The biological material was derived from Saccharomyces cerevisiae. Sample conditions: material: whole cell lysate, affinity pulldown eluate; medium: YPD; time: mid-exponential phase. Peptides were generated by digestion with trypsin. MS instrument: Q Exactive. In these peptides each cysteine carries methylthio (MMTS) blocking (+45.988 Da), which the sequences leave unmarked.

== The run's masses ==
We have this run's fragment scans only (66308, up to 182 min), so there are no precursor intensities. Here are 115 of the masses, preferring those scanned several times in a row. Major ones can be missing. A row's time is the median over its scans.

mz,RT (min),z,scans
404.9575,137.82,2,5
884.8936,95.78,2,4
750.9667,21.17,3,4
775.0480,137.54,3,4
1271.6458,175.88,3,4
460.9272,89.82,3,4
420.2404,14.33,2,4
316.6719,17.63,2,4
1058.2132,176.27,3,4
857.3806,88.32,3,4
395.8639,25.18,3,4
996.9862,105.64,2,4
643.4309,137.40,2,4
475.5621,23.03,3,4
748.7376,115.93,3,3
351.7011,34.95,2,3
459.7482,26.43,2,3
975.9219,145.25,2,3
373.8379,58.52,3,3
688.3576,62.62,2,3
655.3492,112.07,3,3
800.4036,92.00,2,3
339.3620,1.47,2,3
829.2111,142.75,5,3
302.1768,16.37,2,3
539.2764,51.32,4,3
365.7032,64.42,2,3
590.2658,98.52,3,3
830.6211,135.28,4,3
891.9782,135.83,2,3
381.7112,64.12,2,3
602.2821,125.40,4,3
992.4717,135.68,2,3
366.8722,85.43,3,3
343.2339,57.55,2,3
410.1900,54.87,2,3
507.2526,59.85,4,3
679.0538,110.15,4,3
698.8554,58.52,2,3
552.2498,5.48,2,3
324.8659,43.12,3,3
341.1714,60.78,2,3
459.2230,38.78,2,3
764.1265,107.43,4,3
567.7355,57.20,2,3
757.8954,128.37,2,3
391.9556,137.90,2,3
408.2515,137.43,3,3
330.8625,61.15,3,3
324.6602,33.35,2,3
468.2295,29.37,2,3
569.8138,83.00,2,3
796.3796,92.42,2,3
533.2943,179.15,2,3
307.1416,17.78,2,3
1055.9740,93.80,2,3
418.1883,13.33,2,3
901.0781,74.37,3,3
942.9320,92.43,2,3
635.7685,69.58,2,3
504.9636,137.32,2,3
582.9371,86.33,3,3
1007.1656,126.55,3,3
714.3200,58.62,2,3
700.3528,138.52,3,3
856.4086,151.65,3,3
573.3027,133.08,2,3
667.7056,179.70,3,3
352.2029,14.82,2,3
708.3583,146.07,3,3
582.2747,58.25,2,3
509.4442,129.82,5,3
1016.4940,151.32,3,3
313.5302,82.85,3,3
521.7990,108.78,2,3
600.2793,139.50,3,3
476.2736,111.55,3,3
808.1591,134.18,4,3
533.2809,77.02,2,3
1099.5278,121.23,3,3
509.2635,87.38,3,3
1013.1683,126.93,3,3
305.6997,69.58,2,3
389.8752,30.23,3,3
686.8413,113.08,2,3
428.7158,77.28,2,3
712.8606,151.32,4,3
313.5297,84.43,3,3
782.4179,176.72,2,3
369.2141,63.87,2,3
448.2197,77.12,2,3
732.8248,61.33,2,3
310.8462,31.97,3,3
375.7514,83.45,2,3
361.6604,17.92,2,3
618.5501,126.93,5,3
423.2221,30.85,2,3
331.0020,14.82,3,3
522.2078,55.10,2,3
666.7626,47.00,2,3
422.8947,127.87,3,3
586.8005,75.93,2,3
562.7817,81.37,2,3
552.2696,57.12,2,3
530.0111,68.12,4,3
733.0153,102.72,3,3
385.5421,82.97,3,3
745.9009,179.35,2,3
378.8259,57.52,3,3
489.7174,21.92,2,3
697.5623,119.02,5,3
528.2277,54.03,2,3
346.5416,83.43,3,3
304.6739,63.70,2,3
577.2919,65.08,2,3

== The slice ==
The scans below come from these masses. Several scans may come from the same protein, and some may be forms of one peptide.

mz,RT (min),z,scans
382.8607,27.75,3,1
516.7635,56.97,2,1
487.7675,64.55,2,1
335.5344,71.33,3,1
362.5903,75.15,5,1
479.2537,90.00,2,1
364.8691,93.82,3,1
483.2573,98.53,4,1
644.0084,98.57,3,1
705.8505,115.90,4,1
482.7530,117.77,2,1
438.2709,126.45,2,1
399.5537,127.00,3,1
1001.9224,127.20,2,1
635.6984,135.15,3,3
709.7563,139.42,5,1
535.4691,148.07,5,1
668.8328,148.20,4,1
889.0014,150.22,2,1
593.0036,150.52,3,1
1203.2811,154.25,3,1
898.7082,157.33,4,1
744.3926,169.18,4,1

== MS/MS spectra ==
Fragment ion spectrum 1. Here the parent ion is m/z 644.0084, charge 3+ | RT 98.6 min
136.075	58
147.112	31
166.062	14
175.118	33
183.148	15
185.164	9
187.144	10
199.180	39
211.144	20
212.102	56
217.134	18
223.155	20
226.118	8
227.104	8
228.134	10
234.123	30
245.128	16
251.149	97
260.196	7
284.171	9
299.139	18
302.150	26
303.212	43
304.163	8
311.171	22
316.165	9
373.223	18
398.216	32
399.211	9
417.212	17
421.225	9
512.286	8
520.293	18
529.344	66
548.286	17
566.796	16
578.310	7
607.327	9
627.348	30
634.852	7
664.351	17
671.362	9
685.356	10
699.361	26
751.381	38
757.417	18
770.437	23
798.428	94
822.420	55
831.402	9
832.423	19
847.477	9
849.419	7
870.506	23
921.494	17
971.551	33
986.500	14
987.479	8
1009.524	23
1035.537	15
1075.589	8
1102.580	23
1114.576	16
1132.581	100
Likeliest peptide: LHFGPFVPNVASGHSVHK
Match probability: 99%
From: Ornithine aminotransferase (CAR2, P07991)
Assigned peaks: y(11) (1132.581), b(2) (251.149), b(7) (798.428), int(PN) (212.102), y(8) (822.420), y(7) (751.381), b(3) (398.216), y(1) (147.112), b(6) (699.361), int(FGP) (302.150), b(9) (1009.524), a(7) (770.437), int(VPN) (311.171), a(2) (223.155), int(PF-CO) (217.134), y(9) (921.494), y(6) (664.351), y(11)²⁺ (566.796), y(11)-H2O (1114.576), int(PF) (245.128), y(10) (1035.537), y(2) (284.171), a(6) (671.362), y(5) (607.327)

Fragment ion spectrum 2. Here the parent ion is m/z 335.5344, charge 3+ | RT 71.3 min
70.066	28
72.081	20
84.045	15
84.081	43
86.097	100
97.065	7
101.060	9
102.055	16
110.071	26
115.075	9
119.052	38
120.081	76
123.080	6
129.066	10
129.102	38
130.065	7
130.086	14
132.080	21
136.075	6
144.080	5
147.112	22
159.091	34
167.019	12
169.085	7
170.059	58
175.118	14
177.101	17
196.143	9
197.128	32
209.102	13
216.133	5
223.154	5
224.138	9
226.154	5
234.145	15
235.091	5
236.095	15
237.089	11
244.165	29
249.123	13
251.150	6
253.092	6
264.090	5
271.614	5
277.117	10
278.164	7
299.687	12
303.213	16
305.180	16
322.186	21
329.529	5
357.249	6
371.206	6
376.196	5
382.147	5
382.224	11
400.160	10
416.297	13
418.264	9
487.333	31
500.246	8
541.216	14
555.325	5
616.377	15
Likeliest peptide: QIFEALKR
Match probability: 99%
From: ATP-dependent bile acid permease (YBT1, P32386)
Assigned peaks: Imm-L/I (86.097), Imm-F (120.081), Imm-K-NH3 (84.081), y(4) (487.333), Imm-E (102.055), y(2) (303.213), Imm-E-H2O (84.045), y(5) (616.377), y(1) (175.118), y(3) (416.297), y(5)-H2O²⁺ (299.687), y(6)²⁺ (382.224), b(2)-H2O (224.138), b(4)-H2O (500.246), b(3)-H2O (371.206), parent-H2O³⁺ (329.529)

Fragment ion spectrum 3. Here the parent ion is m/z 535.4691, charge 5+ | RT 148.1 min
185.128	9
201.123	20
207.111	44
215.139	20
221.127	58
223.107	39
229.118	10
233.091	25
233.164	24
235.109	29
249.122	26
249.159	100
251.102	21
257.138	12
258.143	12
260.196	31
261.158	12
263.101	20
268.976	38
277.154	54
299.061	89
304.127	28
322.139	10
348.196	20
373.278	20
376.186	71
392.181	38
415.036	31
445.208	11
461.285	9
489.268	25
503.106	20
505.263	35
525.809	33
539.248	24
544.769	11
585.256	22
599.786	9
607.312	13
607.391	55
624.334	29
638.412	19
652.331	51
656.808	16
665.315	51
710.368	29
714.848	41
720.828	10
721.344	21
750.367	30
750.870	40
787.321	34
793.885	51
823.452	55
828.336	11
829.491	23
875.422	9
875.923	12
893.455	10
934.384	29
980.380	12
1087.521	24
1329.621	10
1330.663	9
Likeliest peptide: LYLDFLSAYSAVNQGHCHPHIIK with an M+1 precursor
Match probability: 99%
From: Ornithine aminotransferase (CAR2, P07991)
Assigned peaks: a(2) (249.159), int(LDF) (376.186), y(5) (607.391), b(2) (277.154), b(5) (652.331), y(11)²⁺ (665.315), y(14)²⁺ (793.885), y(12)²⁺ (714.848), y(13)²⁺+i (750.870), int(YLD) (392.181), b(4) (505.263), y(2) (260.196), y(13)²⁺ (750.367), a(5) (624.334), int(SAY-H2O) (304.127), int(LDFL) (489.268), y(9) (1087.521), int(YLDF) (539.248), y(3) (373.278), y(11)-NH3²⁺ (656.808), y(15)²⁺+i (875.923), int(SAV) (258.143), int(SAY) (322.139), y(11) (1329.621), y(15)²⁺ (875.422), int(PHII) (461.285), y(10)-NH3²⁺ (599.786)

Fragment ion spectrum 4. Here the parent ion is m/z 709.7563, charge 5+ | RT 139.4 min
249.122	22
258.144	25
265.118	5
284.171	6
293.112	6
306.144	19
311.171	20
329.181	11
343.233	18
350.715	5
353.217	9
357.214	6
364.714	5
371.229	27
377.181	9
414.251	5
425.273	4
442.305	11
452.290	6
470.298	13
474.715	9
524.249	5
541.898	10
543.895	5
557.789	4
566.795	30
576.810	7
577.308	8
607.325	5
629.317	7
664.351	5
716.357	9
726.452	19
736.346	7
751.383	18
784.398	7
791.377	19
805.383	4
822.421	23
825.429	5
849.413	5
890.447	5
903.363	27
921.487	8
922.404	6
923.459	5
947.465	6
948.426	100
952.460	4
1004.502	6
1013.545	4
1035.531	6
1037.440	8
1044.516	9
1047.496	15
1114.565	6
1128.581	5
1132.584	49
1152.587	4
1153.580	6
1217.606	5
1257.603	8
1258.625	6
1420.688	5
Relative to scan 1, the neutral mass is about 1614.74 Da heavier. The peaks in common include that scan's y(5), y(6), y(7), y(8), y(9), y(10), y(11) and y(11)²⁺.
Likeliest peptide: TFGAISLSTDYEDSKLHFGPFVPNVASGHSVHK
Match probability: 90%
From: Ornithine aminotransferase (CAR2, P07991)
Assigned peaks: y(11) (1132.584), y(11)²⁺ (566.795), int(VAS) (258.144), y(8) (822.421), b(2) (249.122), int(VPN) (311.171), b(3) (306.144), y(7) (751.383), int(GAIS) (329.181), b(4) (377.181), y(9) (921.487), y(2) (284.171), y(10) (1035.531), y(11)-H2O (1114.565), y(6) (664.351), y(25)³⁺ (923.459), y(5) (607.325), y(26)³⁺ (952.460), y(11)-H2O²⁺ (557.789)

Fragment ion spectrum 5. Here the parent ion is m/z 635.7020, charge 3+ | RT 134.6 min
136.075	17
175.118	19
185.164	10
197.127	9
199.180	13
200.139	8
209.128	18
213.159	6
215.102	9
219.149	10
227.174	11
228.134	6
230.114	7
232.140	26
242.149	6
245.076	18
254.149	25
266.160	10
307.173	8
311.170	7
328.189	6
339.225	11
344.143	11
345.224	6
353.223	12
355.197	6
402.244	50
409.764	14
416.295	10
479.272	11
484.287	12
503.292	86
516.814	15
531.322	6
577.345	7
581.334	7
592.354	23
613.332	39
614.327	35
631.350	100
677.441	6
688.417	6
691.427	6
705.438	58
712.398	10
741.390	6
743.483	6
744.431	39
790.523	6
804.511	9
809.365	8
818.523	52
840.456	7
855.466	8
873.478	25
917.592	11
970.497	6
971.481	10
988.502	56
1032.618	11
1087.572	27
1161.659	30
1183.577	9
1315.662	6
Likeliest peptide: KHNVLLIVDEIQTGIGR
Match probability: 99%
From: Ornithine aminotransferase (CAR2, P07991)
Assigned peaks: y(6) (631.350), y(5) (503.292), b(6) (705.438), y(9) (988.502), b(7) (818.523), y(4) (402.244), y(7) (744.431), y(6)-NH3 (614.327), b(10) (1161.659), y(10) (1087.572), y(2) (232.140), y(8) (873.478), b(5) (592.354), y(1) (175.118), int(DE) (245.076), b(9)²⁺ (516.814), b(7)²⁺ (409.764), int(LL-CO) (199.180), b(6)²⁺ (353.223), int(VDE) (344.143), int(LL) (227.174), b(4) (479.272), b(8) (917.592), b(9) (1032.618), y(9)-NH3 (971.481), int(VL-CO) (185.164), b(2) (266.160), int(VD) (215.102), y(6)-H2O²⁺ (307.173), y(8)-H2O (855.466), b(10)²⁺ (581.334), int(QT) (230.114), y(9)-H2O (970.497), b(6)-NH3 (688.417), int(IQ) (242.149), int(GIG) (228.134), a(7) (790.523), int(IVD) (328.189), int(VL) (213.159), a(6) (677.441), y(3) (345.224)

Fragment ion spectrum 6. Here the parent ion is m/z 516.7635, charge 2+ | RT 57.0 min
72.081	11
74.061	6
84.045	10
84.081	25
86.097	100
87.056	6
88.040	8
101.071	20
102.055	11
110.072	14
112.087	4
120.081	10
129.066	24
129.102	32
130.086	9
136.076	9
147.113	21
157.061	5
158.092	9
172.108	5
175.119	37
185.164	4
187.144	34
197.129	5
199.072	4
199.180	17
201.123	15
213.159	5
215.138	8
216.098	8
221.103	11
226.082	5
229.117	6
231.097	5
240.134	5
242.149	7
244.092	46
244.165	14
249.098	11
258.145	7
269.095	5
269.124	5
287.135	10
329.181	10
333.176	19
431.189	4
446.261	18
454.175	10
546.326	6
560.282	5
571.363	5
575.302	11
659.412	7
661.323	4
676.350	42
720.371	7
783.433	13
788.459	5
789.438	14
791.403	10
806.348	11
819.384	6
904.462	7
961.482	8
Likeliest peptide: AGDLTEIGEK
Match probability: 99%
From: ATP-dependent bile acid permease (YBT1, P32386) (or a close relative)
Assigned peaks: Imm-L/I (86.097), b(3) (244.092), y(6) (676.350), int(LT-CO) (187.144), y(1)-H2O (129.102), Imm-K-NH3 (84.081), b(2) (129.066), y(1) (147.113), a(2) (101.071), y(3) (333.176), y(4) (446.261), int(DL-CO) (201.123), y(7) (789.438), Imm-E (102.055), y(5) (575.302), Imm-E-H2O (84.045), y(1)-NH3 (130.086), int(LT) (215.138), a(3) (216.098), y(9) (961.482), Imm-D (88.040), y(2)-H2O (258.145), y(8) (904.462), int(DL) (229.117), Imm-T (74.061), b(3)-H2O (226.082), int(LT-H2O) (197.129), int(TE) (231.097)

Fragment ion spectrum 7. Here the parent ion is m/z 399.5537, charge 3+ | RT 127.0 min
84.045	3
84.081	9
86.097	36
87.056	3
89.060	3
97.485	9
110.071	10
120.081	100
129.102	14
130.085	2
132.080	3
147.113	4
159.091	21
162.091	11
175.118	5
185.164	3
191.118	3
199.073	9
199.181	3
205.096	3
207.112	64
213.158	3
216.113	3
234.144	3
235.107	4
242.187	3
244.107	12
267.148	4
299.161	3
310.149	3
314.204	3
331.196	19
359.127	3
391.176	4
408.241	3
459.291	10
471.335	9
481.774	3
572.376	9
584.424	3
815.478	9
Likeliest peptide: SFFGWLKPSK
Match probability: 99%
From: Guanine-nucleotide exchange factor YEL1 (YEL1, P34225)
Assigned peaks: Imm-F (120.081), a(2) (207.112), Imm-L/I (86.097), Imm-W (159.091), y(3) (331.196), y(1)-H2O (129.102), int(GW) (244.107), y(4) (459.291), y(5) (572.376), y(7) (815.478), Imm-K-NH3 (84.081), b(2) (235.107), int(FGW) (391.176), y(1) (147.113), y(7)²⁺ (408.241), int(FG) (205.096), y(8)²⁺ (481.774), int(GW-CO) (216.113), int(LK) (242.187), y(2) (234.144), y(1)-NH3 (130.085)

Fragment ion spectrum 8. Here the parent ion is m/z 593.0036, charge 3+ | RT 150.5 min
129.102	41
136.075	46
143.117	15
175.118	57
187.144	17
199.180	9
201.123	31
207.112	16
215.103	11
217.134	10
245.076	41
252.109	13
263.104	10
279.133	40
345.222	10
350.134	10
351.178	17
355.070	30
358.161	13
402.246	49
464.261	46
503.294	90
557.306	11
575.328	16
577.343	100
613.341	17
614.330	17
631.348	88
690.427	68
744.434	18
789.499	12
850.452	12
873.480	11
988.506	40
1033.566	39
Relative to scan 5, the neutral mass is about 128.10 Da lighter. Shared peaks include scan 5's y(1), y(3), y(4), y(5), y(6), y(7), y(8) and y(9). Shifted by that mass: that scan's b(4) to 351.178 (b(3) here), b(5) to 464.261 (b(4) here), b(6) to 577.343 (b(5) here), b(7) to 690.427 (b(6) here), b(8) to 789.499 (b(7) here).
Likeliest peptide: HNVLLIVDEIQTGIGR
Match probability: 99%
From: Ornithine aminotransferase (CAR2, P07991)
Assigned peaks: b(5) (577.343), y(5) (503.294), y(6) (631.348), b(6) (690.427), y(1) (175.118), y(4) (402.246), b(4) (464.261), int(DE) (245.076), y(9) (988.506), b(9) (1033.566), y(7) (744.434), y(6)-H2O (613.341), y(6)-NH3 (614.330), b(3) (351.178), int(DEI) (358.161), b(2) (252.109), b(7) (789.499), y(8) (873.480), int(VD) (215.103), y(3) (345.222)

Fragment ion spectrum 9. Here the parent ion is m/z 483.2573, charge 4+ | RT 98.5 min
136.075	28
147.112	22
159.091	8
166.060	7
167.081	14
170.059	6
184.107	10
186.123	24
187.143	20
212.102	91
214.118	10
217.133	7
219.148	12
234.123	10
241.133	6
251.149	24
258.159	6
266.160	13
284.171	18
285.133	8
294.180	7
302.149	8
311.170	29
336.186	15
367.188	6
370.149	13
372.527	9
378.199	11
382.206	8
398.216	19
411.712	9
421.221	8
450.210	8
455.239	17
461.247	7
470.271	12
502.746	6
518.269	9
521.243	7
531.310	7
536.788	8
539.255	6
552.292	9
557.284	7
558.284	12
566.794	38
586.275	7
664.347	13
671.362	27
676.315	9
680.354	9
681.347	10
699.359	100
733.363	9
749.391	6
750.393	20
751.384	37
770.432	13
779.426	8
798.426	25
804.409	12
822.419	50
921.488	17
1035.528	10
The same neutral mass as scan 1, at another charge and at about the same time. The peaks in common include scan 1's y(1), y(2), y(6), y(7), y(8), y(9), y(10) and y(11)²⁺.
Likeliest peptide: LHFGPFVPNVASGHSVHK
Match probability: 99%
From: Ornithine aminotransferase (CAR2, P07991)
Assigned peaks: b(6) (699.359), int(PN) (212.102), y(8) (822.419), y(11)²⁺ (566.794), y(7) (751.384), int(VPN) (311.170), a(6) (671.362), b(7) (798.426), b(2) (251.149), int(NV-CO) (186.123), y(1) (147.112), b(3) (398.216), y(2) (284.171), b(4) (455.239), y(9) (921.488), y(6) (664.347), a(7) (770.432), y(2)-H2O (266.160), y(8)-H2O (804.409), y(11)-NH3²⁺ (558.284), y(4) (470.271), y(11)³⁺ (378.199), int(NV) (214.118), y(10) (1035.528), int(PN-CO) (184.107), b(6)-H2O (681.347), b(5) (552.292), y(8)²⁺ (411.712), y(10)²⁺ (518.269), int(HF) (285.133), int(FGP) (302.149), int(PNVA) (382.206), y(9)²⁺ (461.247), y(7)-H2O²⁺ (367.188)

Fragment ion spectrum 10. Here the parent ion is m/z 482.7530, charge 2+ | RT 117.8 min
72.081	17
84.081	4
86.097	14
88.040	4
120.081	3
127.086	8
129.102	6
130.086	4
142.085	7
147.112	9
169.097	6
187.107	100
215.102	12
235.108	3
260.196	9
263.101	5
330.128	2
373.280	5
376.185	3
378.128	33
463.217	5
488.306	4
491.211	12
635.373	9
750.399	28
Likeliest peptide: DVDFDLIK
Match probability: 99%
From: T-complex protein 1 subunit epsilon (CCT5, P40413)
Assigned peaks: a(2) (187.107), int(DFD) (378.128), y(6) (750.399), Imm-V (72.081), Imm-L/I (86.097), int(DFDL) (491.211), b(2) (215.102), y(2) (260.196), y(1) (147.112), y(5) (635.373), y(1)-H2O (129.102), int(DF) (263.101), y(3) (373.280), a(1) (88.040), y(4) (488.306), Imm-K-NH3 (84.081), y(1)-NH3 (130.086), int(DF-CO) (235.108), int(FDL) (376.185), Imm-F (120.081), b(3) (330.128)

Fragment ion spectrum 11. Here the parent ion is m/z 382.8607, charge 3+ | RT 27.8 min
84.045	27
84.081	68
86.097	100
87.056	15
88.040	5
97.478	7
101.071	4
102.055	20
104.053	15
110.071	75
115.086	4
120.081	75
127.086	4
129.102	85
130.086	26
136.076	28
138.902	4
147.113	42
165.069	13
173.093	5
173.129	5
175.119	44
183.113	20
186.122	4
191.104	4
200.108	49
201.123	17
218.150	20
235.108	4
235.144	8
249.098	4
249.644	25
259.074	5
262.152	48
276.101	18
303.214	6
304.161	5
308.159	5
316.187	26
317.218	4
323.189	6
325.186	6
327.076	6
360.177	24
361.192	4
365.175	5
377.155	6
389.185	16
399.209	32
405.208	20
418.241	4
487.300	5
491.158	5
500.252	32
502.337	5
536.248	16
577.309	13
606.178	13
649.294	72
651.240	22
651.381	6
Likeliest peptide: FTREDVHSR
Match probability: 95%
From: Translation machinery-associated protein 20 (TMA20, P89886)
Assigned peaks: Imm-F (120.081), Imm-H (110.071), b(5) (649.294), y(3)²⁺ (200.108), y(2) (262.152), y(1) (175.119), y(3) (399.209), y(8)²⁺ (500.252), Imm-E-H2O (84.045), y(4)²⁺ (249.644), Imm-E (102.055), Imm-D (88.040), y(3)-H2O²⁺ (191.104)

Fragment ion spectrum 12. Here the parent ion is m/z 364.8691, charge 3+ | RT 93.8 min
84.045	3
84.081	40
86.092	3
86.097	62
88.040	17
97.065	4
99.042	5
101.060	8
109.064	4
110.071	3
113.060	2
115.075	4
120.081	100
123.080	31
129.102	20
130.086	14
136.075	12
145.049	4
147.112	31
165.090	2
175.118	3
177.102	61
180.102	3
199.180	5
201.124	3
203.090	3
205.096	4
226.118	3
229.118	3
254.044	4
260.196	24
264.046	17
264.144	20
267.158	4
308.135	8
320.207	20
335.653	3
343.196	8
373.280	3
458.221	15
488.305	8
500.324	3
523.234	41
Compared with scan 10, the neutral mass is about 128.09 Da heavier. Recurring here: that scan's y(1), y(2), y(3) and y(4). Shifted by that mass: that scan's b(2) to 343.196 (b(3) here), b(3) to 458.221 (b(4) here).
Likeliest peptide: KDVDFDLIK
Match probability: 99%
From: T-complex protein 1 subunit epsilon (CCT5, P40413)
Assigned peaks: Imm-F (120.081), Imm-L/I (86.097), Imm-K-NH3 (84.081), y(1) (147.112), y(2) (260.196), y(1)-H2O (129.102), Imm-D (88.040), b(4) (458.221), y(1)-NH3 (130.086), b(3) (343.196), y(4) (488.305), b(2)-H2O (226.118), y(3) (373.280), int(DL) (229.118), int(DL-CO) (201.124)

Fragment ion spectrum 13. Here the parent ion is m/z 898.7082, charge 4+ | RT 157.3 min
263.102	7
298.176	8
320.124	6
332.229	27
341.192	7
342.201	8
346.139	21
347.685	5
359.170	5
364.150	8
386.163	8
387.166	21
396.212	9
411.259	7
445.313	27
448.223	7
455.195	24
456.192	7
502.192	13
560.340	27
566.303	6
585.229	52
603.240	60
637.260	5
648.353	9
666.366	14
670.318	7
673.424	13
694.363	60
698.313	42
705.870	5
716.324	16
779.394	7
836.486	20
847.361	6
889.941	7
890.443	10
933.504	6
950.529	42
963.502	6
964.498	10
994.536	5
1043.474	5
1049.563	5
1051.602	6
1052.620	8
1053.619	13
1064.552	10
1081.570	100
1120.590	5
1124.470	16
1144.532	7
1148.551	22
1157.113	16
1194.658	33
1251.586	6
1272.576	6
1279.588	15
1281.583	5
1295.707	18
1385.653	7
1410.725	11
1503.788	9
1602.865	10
Likeliest peptide: (ac)-AARPQQPPMEMPDLSNAIVAQDEMGRPFIIVK
Match probability: 90%
From: T-complex protein 1 subunit epsilon (CCT5, P40413)
Assigned peaks: b(6) (694.363), b(10) (1148.551), y(21)²⁺ (1157.113), b(11) (1279.588), a(6) (666.366), y(14) (1602.865), y(13) (1503.788), b(7)²⁺ (396.212), b(3) (341.192), b(5) (566.303), y(18)²⁺ (994.536), b(6)²⁺ (347.685)

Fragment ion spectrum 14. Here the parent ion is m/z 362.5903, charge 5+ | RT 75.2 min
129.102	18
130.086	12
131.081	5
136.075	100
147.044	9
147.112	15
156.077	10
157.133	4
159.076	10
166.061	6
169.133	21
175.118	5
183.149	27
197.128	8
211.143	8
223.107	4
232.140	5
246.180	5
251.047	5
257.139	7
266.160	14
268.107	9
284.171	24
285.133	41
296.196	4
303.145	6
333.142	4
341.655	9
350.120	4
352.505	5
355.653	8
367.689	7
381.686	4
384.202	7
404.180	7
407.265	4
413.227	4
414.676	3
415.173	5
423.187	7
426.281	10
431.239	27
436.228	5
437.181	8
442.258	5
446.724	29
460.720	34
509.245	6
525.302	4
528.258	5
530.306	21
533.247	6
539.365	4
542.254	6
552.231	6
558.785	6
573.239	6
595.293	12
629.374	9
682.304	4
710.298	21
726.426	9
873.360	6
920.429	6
Likeliest peptide: YSAHNYHPLPVVFHK
Match probability: 95%
From: Ornithine aminotransferase (CAR2, P07991)
Assigned peaks: Imm-Y (136.075), y(3) (431.239), y(2) (284.171), y(4) (530.306), y(1)-H2O (129.102), y(1) (147.112), y(2)-H2O (266.160), y(1)-NH3 (130.086), y(5) (629.374), y(6) (726.426), b(7)²⁺ (437.181), int(VFH) (384.202), b(9)²⁺ (542.254), b(5) (573.239), b(7) (873.360), b(9)-H2O²⁺ (533.247), int(HNYH) (552.231), int(HNY) (415.173), y(3)-H2O (413.227), int(PLPV) (407.265), a(2) (223.107), int(PVV) (296.196)

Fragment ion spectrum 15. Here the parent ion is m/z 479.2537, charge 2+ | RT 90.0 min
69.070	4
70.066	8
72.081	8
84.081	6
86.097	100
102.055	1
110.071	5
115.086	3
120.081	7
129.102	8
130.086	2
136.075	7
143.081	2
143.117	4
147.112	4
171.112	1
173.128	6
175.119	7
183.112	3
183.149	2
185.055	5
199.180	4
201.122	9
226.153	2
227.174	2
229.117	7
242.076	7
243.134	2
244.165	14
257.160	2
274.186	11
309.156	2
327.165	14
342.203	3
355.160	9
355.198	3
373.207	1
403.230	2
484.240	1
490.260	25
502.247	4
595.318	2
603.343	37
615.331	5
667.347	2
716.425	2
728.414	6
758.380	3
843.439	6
Likeliest peptide: SN(-nh3)GIISEVR
Match probability: 75%
From: Ornithine aminotransferase (CAR2, P07991), if the peptide is right
Assigned peaks: Imm-L/I (86.097), y(5) (603.343), y(4) (490.260), a(4) (327.165), y(2) (274.186), int(IS) (201.122), b(4) (355.160), Imm-V (72.081), int(EV) (229.117), b(3) (242.076), y(1) (175.119), int(IS-CO) (173.128), b(2) (185.055), int(II-CO) (199.180), int(GI-CO) (143.117), int(IS-H2O) (183.112), y(3) (403.230), int(II) (227.174), y(6) (716.425), y(2)-NH3 (257.160), Imm-E (102.055), int(GI) (171.112)

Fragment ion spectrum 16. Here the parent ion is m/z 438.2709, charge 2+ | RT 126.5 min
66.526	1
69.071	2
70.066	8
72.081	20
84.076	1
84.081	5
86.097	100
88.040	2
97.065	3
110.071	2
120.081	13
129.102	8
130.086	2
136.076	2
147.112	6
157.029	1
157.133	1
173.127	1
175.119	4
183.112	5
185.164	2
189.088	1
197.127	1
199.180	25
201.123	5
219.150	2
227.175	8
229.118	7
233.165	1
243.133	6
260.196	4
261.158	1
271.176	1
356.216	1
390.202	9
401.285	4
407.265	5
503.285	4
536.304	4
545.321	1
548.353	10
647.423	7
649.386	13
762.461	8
Likeliest peptide: LDVFIIR
Match probability: 95%
From: Glycolytic genes transcriptional activator GCR2 (GCR2, Q01722)
Assigned peaks: Imm-L/I (86.097), int(II-CO) (199.180), Imm-V (72.081), Imm-F (120.081), y(4) (548.353), int(II) (227.175), b(2) (229.118), y(5) (647.423), a(2) (201.123), y(1) (175.119), y(3) (401.285), Imm-D (88.040), int(FI) (261.158), y(2)-NH3 (271.176), int(FI-CO) (233.165)

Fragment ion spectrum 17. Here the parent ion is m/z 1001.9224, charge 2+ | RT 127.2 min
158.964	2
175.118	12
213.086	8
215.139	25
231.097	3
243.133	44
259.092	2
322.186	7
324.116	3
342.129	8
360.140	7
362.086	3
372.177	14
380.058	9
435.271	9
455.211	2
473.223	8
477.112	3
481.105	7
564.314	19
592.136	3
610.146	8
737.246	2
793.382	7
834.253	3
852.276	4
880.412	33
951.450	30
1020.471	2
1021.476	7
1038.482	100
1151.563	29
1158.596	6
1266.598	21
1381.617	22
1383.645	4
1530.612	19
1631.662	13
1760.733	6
Likeliest peptide: LEETCDDISASNDELFR
Match probability: 99%
From: T-complex protein 1 subunit epsilon (CCT5, P40413)
Assigned peaks: y(9) (1038.482), b(2) (243.133), y(7) (880.412), y(8) (951.450), y(10) (1151.563), a(2) (215.139), y(12) (1381.617), y(11) (1266.598), y(13) (1530.612), y(4) (564.314), b(3) (372.177), y(14) (1631.662), y(1) (175.118), int(CDD) (380.058), y(3) (435.271), int(ET-H2O) (213.086), int(EET-H2O) (342.129), b(4) (473.223), int(TCDD) (481.105), y(6) (793.382), y(2) (322.186), int(EET) (360.140), b(7) (852.276), int(ET) (231.097), b(7)-H2O (834.253), int(EE) (259.092), b(6) (737.246), b(4)-H2O (455.211), y(9)-H2O (1020.471)

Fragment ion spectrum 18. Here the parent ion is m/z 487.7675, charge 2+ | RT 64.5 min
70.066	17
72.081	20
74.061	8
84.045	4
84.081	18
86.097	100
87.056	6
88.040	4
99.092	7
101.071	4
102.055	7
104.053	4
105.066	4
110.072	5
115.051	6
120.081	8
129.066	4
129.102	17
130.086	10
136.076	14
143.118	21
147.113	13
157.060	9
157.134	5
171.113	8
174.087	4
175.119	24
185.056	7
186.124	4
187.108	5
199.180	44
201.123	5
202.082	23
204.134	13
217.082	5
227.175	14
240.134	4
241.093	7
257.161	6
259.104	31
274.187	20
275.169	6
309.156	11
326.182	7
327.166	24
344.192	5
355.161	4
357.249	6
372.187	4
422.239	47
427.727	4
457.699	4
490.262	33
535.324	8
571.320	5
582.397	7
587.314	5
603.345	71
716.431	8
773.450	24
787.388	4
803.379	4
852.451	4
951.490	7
Likeliest peptide: SNGIISEVR
Match probability: 99%
From: Ornithine aminotransferase (CAR2, P07991)
Assigned peaks: Imm-L/I (86.097), y(5) (603.345), int(II-CO) (199.180), y(4) (490.262), b(3) (259.104), y(1) (175.119), y(7) (773.450), b(2) (202.082), int(GI-CO) (143.118), y(2) (274.187), Imm-V (72.081), int(II) (227.175), int(GI) (171.113), y(6) (716.431), b(2)-NH3 (185.056), b(3)-H2O (241.093), Imm-E (102.055), Imm-N (87.056), y(2)-NH3 (257.161), int(IS) (201.123), int(SE) (217.082), a(4) (344.192), Imm-E-H2O (84.045), b(4)-NH3 (355.161), a(2) (174.087), b(4) (372.187)

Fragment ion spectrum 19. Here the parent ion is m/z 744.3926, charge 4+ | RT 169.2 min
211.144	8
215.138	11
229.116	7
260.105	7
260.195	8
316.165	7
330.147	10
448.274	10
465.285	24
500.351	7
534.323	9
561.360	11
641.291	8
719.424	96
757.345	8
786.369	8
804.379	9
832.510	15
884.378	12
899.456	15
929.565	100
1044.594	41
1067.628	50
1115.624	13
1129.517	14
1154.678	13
Likeliest peptide: GFAQALDTIPMTLAENSGLDPIGTLSTLK
Match probability: 90%
From: T-complex protein 1 subunit epsilon (CCT5, P40413)
Assigned peaks: y(9) (929.565), y(7) (719.424), y(10) (1044.594), y(9)²⁺ (465.285), b(9)-H2O (899.456), y(8) (832.510), int(TI) (215.138), y(5) (561.360), y(4) (448.274), int(PMT) (330.147), b(8) (804.379), b(8)-H2O (786.369), int(IP) (211.144), y(2) (260.195), int(LD) (229.116)

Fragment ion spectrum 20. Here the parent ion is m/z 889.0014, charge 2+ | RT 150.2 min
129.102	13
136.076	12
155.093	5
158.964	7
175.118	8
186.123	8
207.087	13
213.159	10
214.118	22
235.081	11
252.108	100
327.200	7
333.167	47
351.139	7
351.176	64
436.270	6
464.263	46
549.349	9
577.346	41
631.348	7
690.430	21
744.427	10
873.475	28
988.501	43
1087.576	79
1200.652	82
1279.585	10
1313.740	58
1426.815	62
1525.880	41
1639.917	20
Same neutral mass as scan 8, at another charge and at about the same time. Recurring here: that scan's b(4), b(5), b(6), y(1), y(6), y(7), y(8) and y(9).
Likeliest peptide: HNVLLIVDEIQTGIGR
Match probability: 99%
From: Ornithine aminotransferase (CAR2, P07991)
Assigned peaks: b(2) (252.108), y(11) (1200.652), y(10) (1087.576), b(3) (351.176), y(13) (1426.815), y(12) (1313.740), b(3)-H2O (333.167), b(4) (464.263), y(9) (988.501), b(5) (577.346), y(14) (1525.880), y(8) (873.475), int(NV) (214.118), b(6) (690.430), y(15) (1639.917), b(2)-NH3 (235.081), y(7) (744.427), int(VL) (213.159), a(5) (549.349), int(NV-CO) (186.123), y(1) (175.118), int(NVL) (327.200), y(6) (631.348)

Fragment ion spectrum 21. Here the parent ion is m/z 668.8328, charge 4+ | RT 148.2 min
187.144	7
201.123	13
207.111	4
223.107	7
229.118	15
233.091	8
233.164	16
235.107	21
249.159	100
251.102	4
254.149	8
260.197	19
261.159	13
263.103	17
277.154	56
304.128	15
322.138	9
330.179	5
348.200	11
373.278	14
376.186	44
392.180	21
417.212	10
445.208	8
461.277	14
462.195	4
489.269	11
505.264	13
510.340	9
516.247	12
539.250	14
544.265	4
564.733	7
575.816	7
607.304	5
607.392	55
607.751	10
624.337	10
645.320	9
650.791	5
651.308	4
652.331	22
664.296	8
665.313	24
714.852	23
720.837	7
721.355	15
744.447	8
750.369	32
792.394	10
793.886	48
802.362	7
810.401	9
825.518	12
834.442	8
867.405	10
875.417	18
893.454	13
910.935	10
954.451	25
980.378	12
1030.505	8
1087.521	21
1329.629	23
Likeliest peptide: LYLDFLSAYSAVNQGHCHPHIIK
Match probability: 99%
From: Ornithine aminotransferase (CAR2, P07991)
Assigned peaks: a(2) (249.159), b(2) (277.154), y(5) (607.392), y(14)²⁺ (793.886), int(LDF) (376.186), y(13)²⁺ (750.369), y(17)²⁺ (954.451), y(11)²⁺ (665.313), y(11) (1329.629), y(12)²⁺ (714.852), b(5) (652.331), int(YLD) (392.180), int(AY) (235.107), y(9) (1087.521), y(2) (260.197), y(15)²⁺ (875.417), int(DF) (263.103), int(FL-CO) (233.164), int(LD) (229.118), int(SAY-H2O) (304.128), int(YLDF) (539.250), y(3) (373.278), y(7) (893.454), b(4) (505.264), int(FL) (261.159), int(LS) (201.123), int(PHI) (348.200), int(LDFL) (489.269), a(5) (624.337), y(16)²⁺ (910.935), y(4) (510.340), int(SAY) (322.138), y(8) (1030.505), int(YS-H2O) (233.091), b(7)-H2O (834.442), y(6) (744.447), int(YS-CO) (223.107), y(3)²⁺ (187.144), int(AY-CO) (207.111), int(YS) (251.102), y(9)²⁺ (544.265)

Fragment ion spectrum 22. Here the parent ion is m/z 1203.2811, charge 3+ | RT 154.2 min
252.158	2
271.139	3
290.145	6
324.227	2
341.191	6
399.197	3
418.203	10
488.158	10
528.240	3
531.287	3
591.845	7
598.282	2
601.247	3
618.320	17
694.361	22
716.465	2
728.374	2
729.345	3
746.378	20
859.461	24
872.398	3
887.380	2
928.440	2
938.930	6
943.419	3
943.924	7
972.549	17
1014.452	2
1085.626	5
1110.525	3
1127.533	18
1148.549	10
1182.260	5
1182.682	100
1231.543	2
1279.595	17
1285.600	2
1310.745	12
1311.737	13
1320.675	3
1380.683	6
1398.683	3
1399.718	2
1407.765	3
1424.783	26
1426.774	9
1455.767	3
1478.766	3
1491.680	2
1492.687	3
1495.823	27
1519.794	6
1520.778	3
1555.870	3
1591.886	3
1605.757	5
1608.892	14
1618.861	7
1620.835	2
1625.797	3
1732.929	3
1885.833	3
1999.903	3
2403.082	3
Compared with scan 13, the neutral mass is about 16.02 Da heavier. Recurring here: that scan's b(3), b(6), b(10) and b(11). Shifted by that mass: that scan's y(13) to 1519.794, y(14) to 1618.861.
Likeliest peptide: (ac)-AARPQQPPMEMPDLSNAIVAQDEM(ox)GRPFIIVK
Match probability: 90%
From: T-complex protein 1 subunit epsilon (CCT5, P40413)
Assigned peaks: b(6) (694.361), b(11) (1279.595), b(10) (1148.549), y(14) (1618.861), b(17)²⁺ (938.930), b(3) (341.191), y(13) (1519.794), y(29)-NH3²⁺ (1625.797), y(11) (1320.675), b(13)+i (1492.687), y(6) (716.465), b(13) (1491.680)

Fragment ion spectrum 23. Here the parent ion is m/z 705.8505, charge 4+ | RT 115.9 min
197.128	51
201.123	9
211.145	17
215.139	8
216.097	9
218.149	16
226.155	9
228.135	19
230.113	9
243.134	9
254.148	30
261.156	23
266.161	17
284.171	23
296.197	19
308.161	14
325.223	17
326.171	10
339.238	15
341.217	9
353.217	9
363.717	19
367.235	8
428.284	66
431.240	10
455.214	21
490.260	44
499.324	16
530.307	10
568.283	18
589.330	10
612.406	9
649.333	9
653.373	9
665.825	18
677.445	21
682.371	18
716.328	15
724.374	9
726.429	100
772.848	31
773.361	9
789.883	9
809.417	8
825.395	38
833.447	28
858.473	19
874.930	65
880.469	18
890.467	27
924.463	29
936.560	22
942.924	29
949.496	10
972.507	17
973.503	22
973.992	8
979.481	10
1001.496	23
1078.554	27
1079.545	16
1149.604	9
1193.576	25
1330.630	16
Compared with scan 14, the neutral mass is about 1011.46 Da heavier. The peaks in common include that scan's y(2), y(3), y(4) and y(6). Shifted by that mass, divided by the ion's charge: that scan's b(7)²⁺ to 942.924 (b(15)²⁺ here).
Likeliest peptide: (pyro)-QTIEWENKYSAHNYHPLPVVFHK
Match probability: 90%
From: Ornithine aminotransferase (CAR2, P07991)
Assigned peaks: y(6) (726.429), b(15)²⁺ (942.924), y(2) (284.171), y(8) (936.560), b(4) (455.214), y(6)²⁺ (363.717), y(2)-H2O (266.161), b(3)-H2O (308.161), b(3) (326.171), y(4) (530.307), y(3) (431.240)

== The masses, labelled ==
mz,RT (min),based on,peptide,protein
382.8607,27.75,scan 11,FTREDVHSR,TMA20
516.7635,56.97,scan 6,AGDLTEIGEK,YBT1 (or a close relative)
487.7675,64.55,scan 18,SNGIISEVR,CAR2
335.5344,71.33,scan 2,QIFEALKR,YBT1
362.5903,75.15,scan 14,YSAHNYHPLPVVFHK,CAR2
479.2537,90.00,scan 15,SN(-nh3)GIISEVR (uncertain),"CAR2, if the peptide is right"
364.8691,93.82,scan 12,KDVDFDLIK,CCT5
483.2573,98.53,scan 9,LHFGPFVPNVASGHSVHK,CAR2
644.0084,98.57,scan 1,LHFGPFVPNVASGHSVHK,CAR2
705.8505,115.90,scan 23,(pyro)-QTIEWENKYSAHNYHPLPVVFHK,CAR2
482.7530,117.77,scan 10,DVDFDLIK,CCT5
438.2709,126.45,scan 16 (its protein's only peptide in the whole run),LDVFIIR,GCR2 (rests on one peptide)
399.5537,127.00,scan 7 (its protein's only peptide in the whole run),SFFGWLKPSK,YEL1 (rests on one peptide)
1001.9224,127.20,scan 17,LEETCDDISASNDELFR,CCT5
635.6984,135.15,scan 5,KHNVLLIVDEIQTGIGR,CAR2
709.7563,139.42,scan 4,TFGAISLSTDYEDSKLHFGPFVPNVASGHSVHK,CAR2
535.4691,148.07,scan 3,LYLDFLSAYSAVNQGHCHPHIIK with an M+1 precursor,CAR2
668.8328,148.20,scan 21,LYLDFLSAYSAVNQGHCHPHIIK,CAR2
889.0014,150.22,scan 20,HNVLLIVDEIQTGIGR,CAR2
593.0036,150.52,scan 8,HNVLLIVDEIQTGIGR,CAR2
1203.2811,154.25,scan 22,(ac)-AARPQQPPMEMPDLSNAIVAQDEM(ox)GRPFIIVK,CCT5
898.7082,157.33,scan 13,(ac)-AARPQQPPMEMPDLSNAIVAQDEMGRPFIIVK,CCT5
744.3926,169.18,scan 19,GFAQALDTIPMTLAENSGLDPIGTLSTLK,CCT5

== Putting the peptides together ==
- Scans 1, 3, 4, 5, 8, 9, 14, 18, 20, 21 and 23: 8 peptides of Ornithine aminotransferase (CAR2, P07991). These scans cover residues 10-32, 45-67, 149-181, 233-249 and 347-355 of its 424 residues. Scan 15 may belong here too.
- Scans 2 and 6: 2 peptides of ATP-dependent bile acid permease (YBT1, P32386). These scans cover residues 822-831 and 1486-1493 of its 1661 residues. 1 of the peptides could also come from a close relative.
- Scans 10, 12, 13, 17, 19 and 22: 5 peptides of T-complex protein 1 subunit epsilon (CCT5, P40413). These scans cover residues 2-33, 161-177, 217-225 and 471-499 of its 562 residues.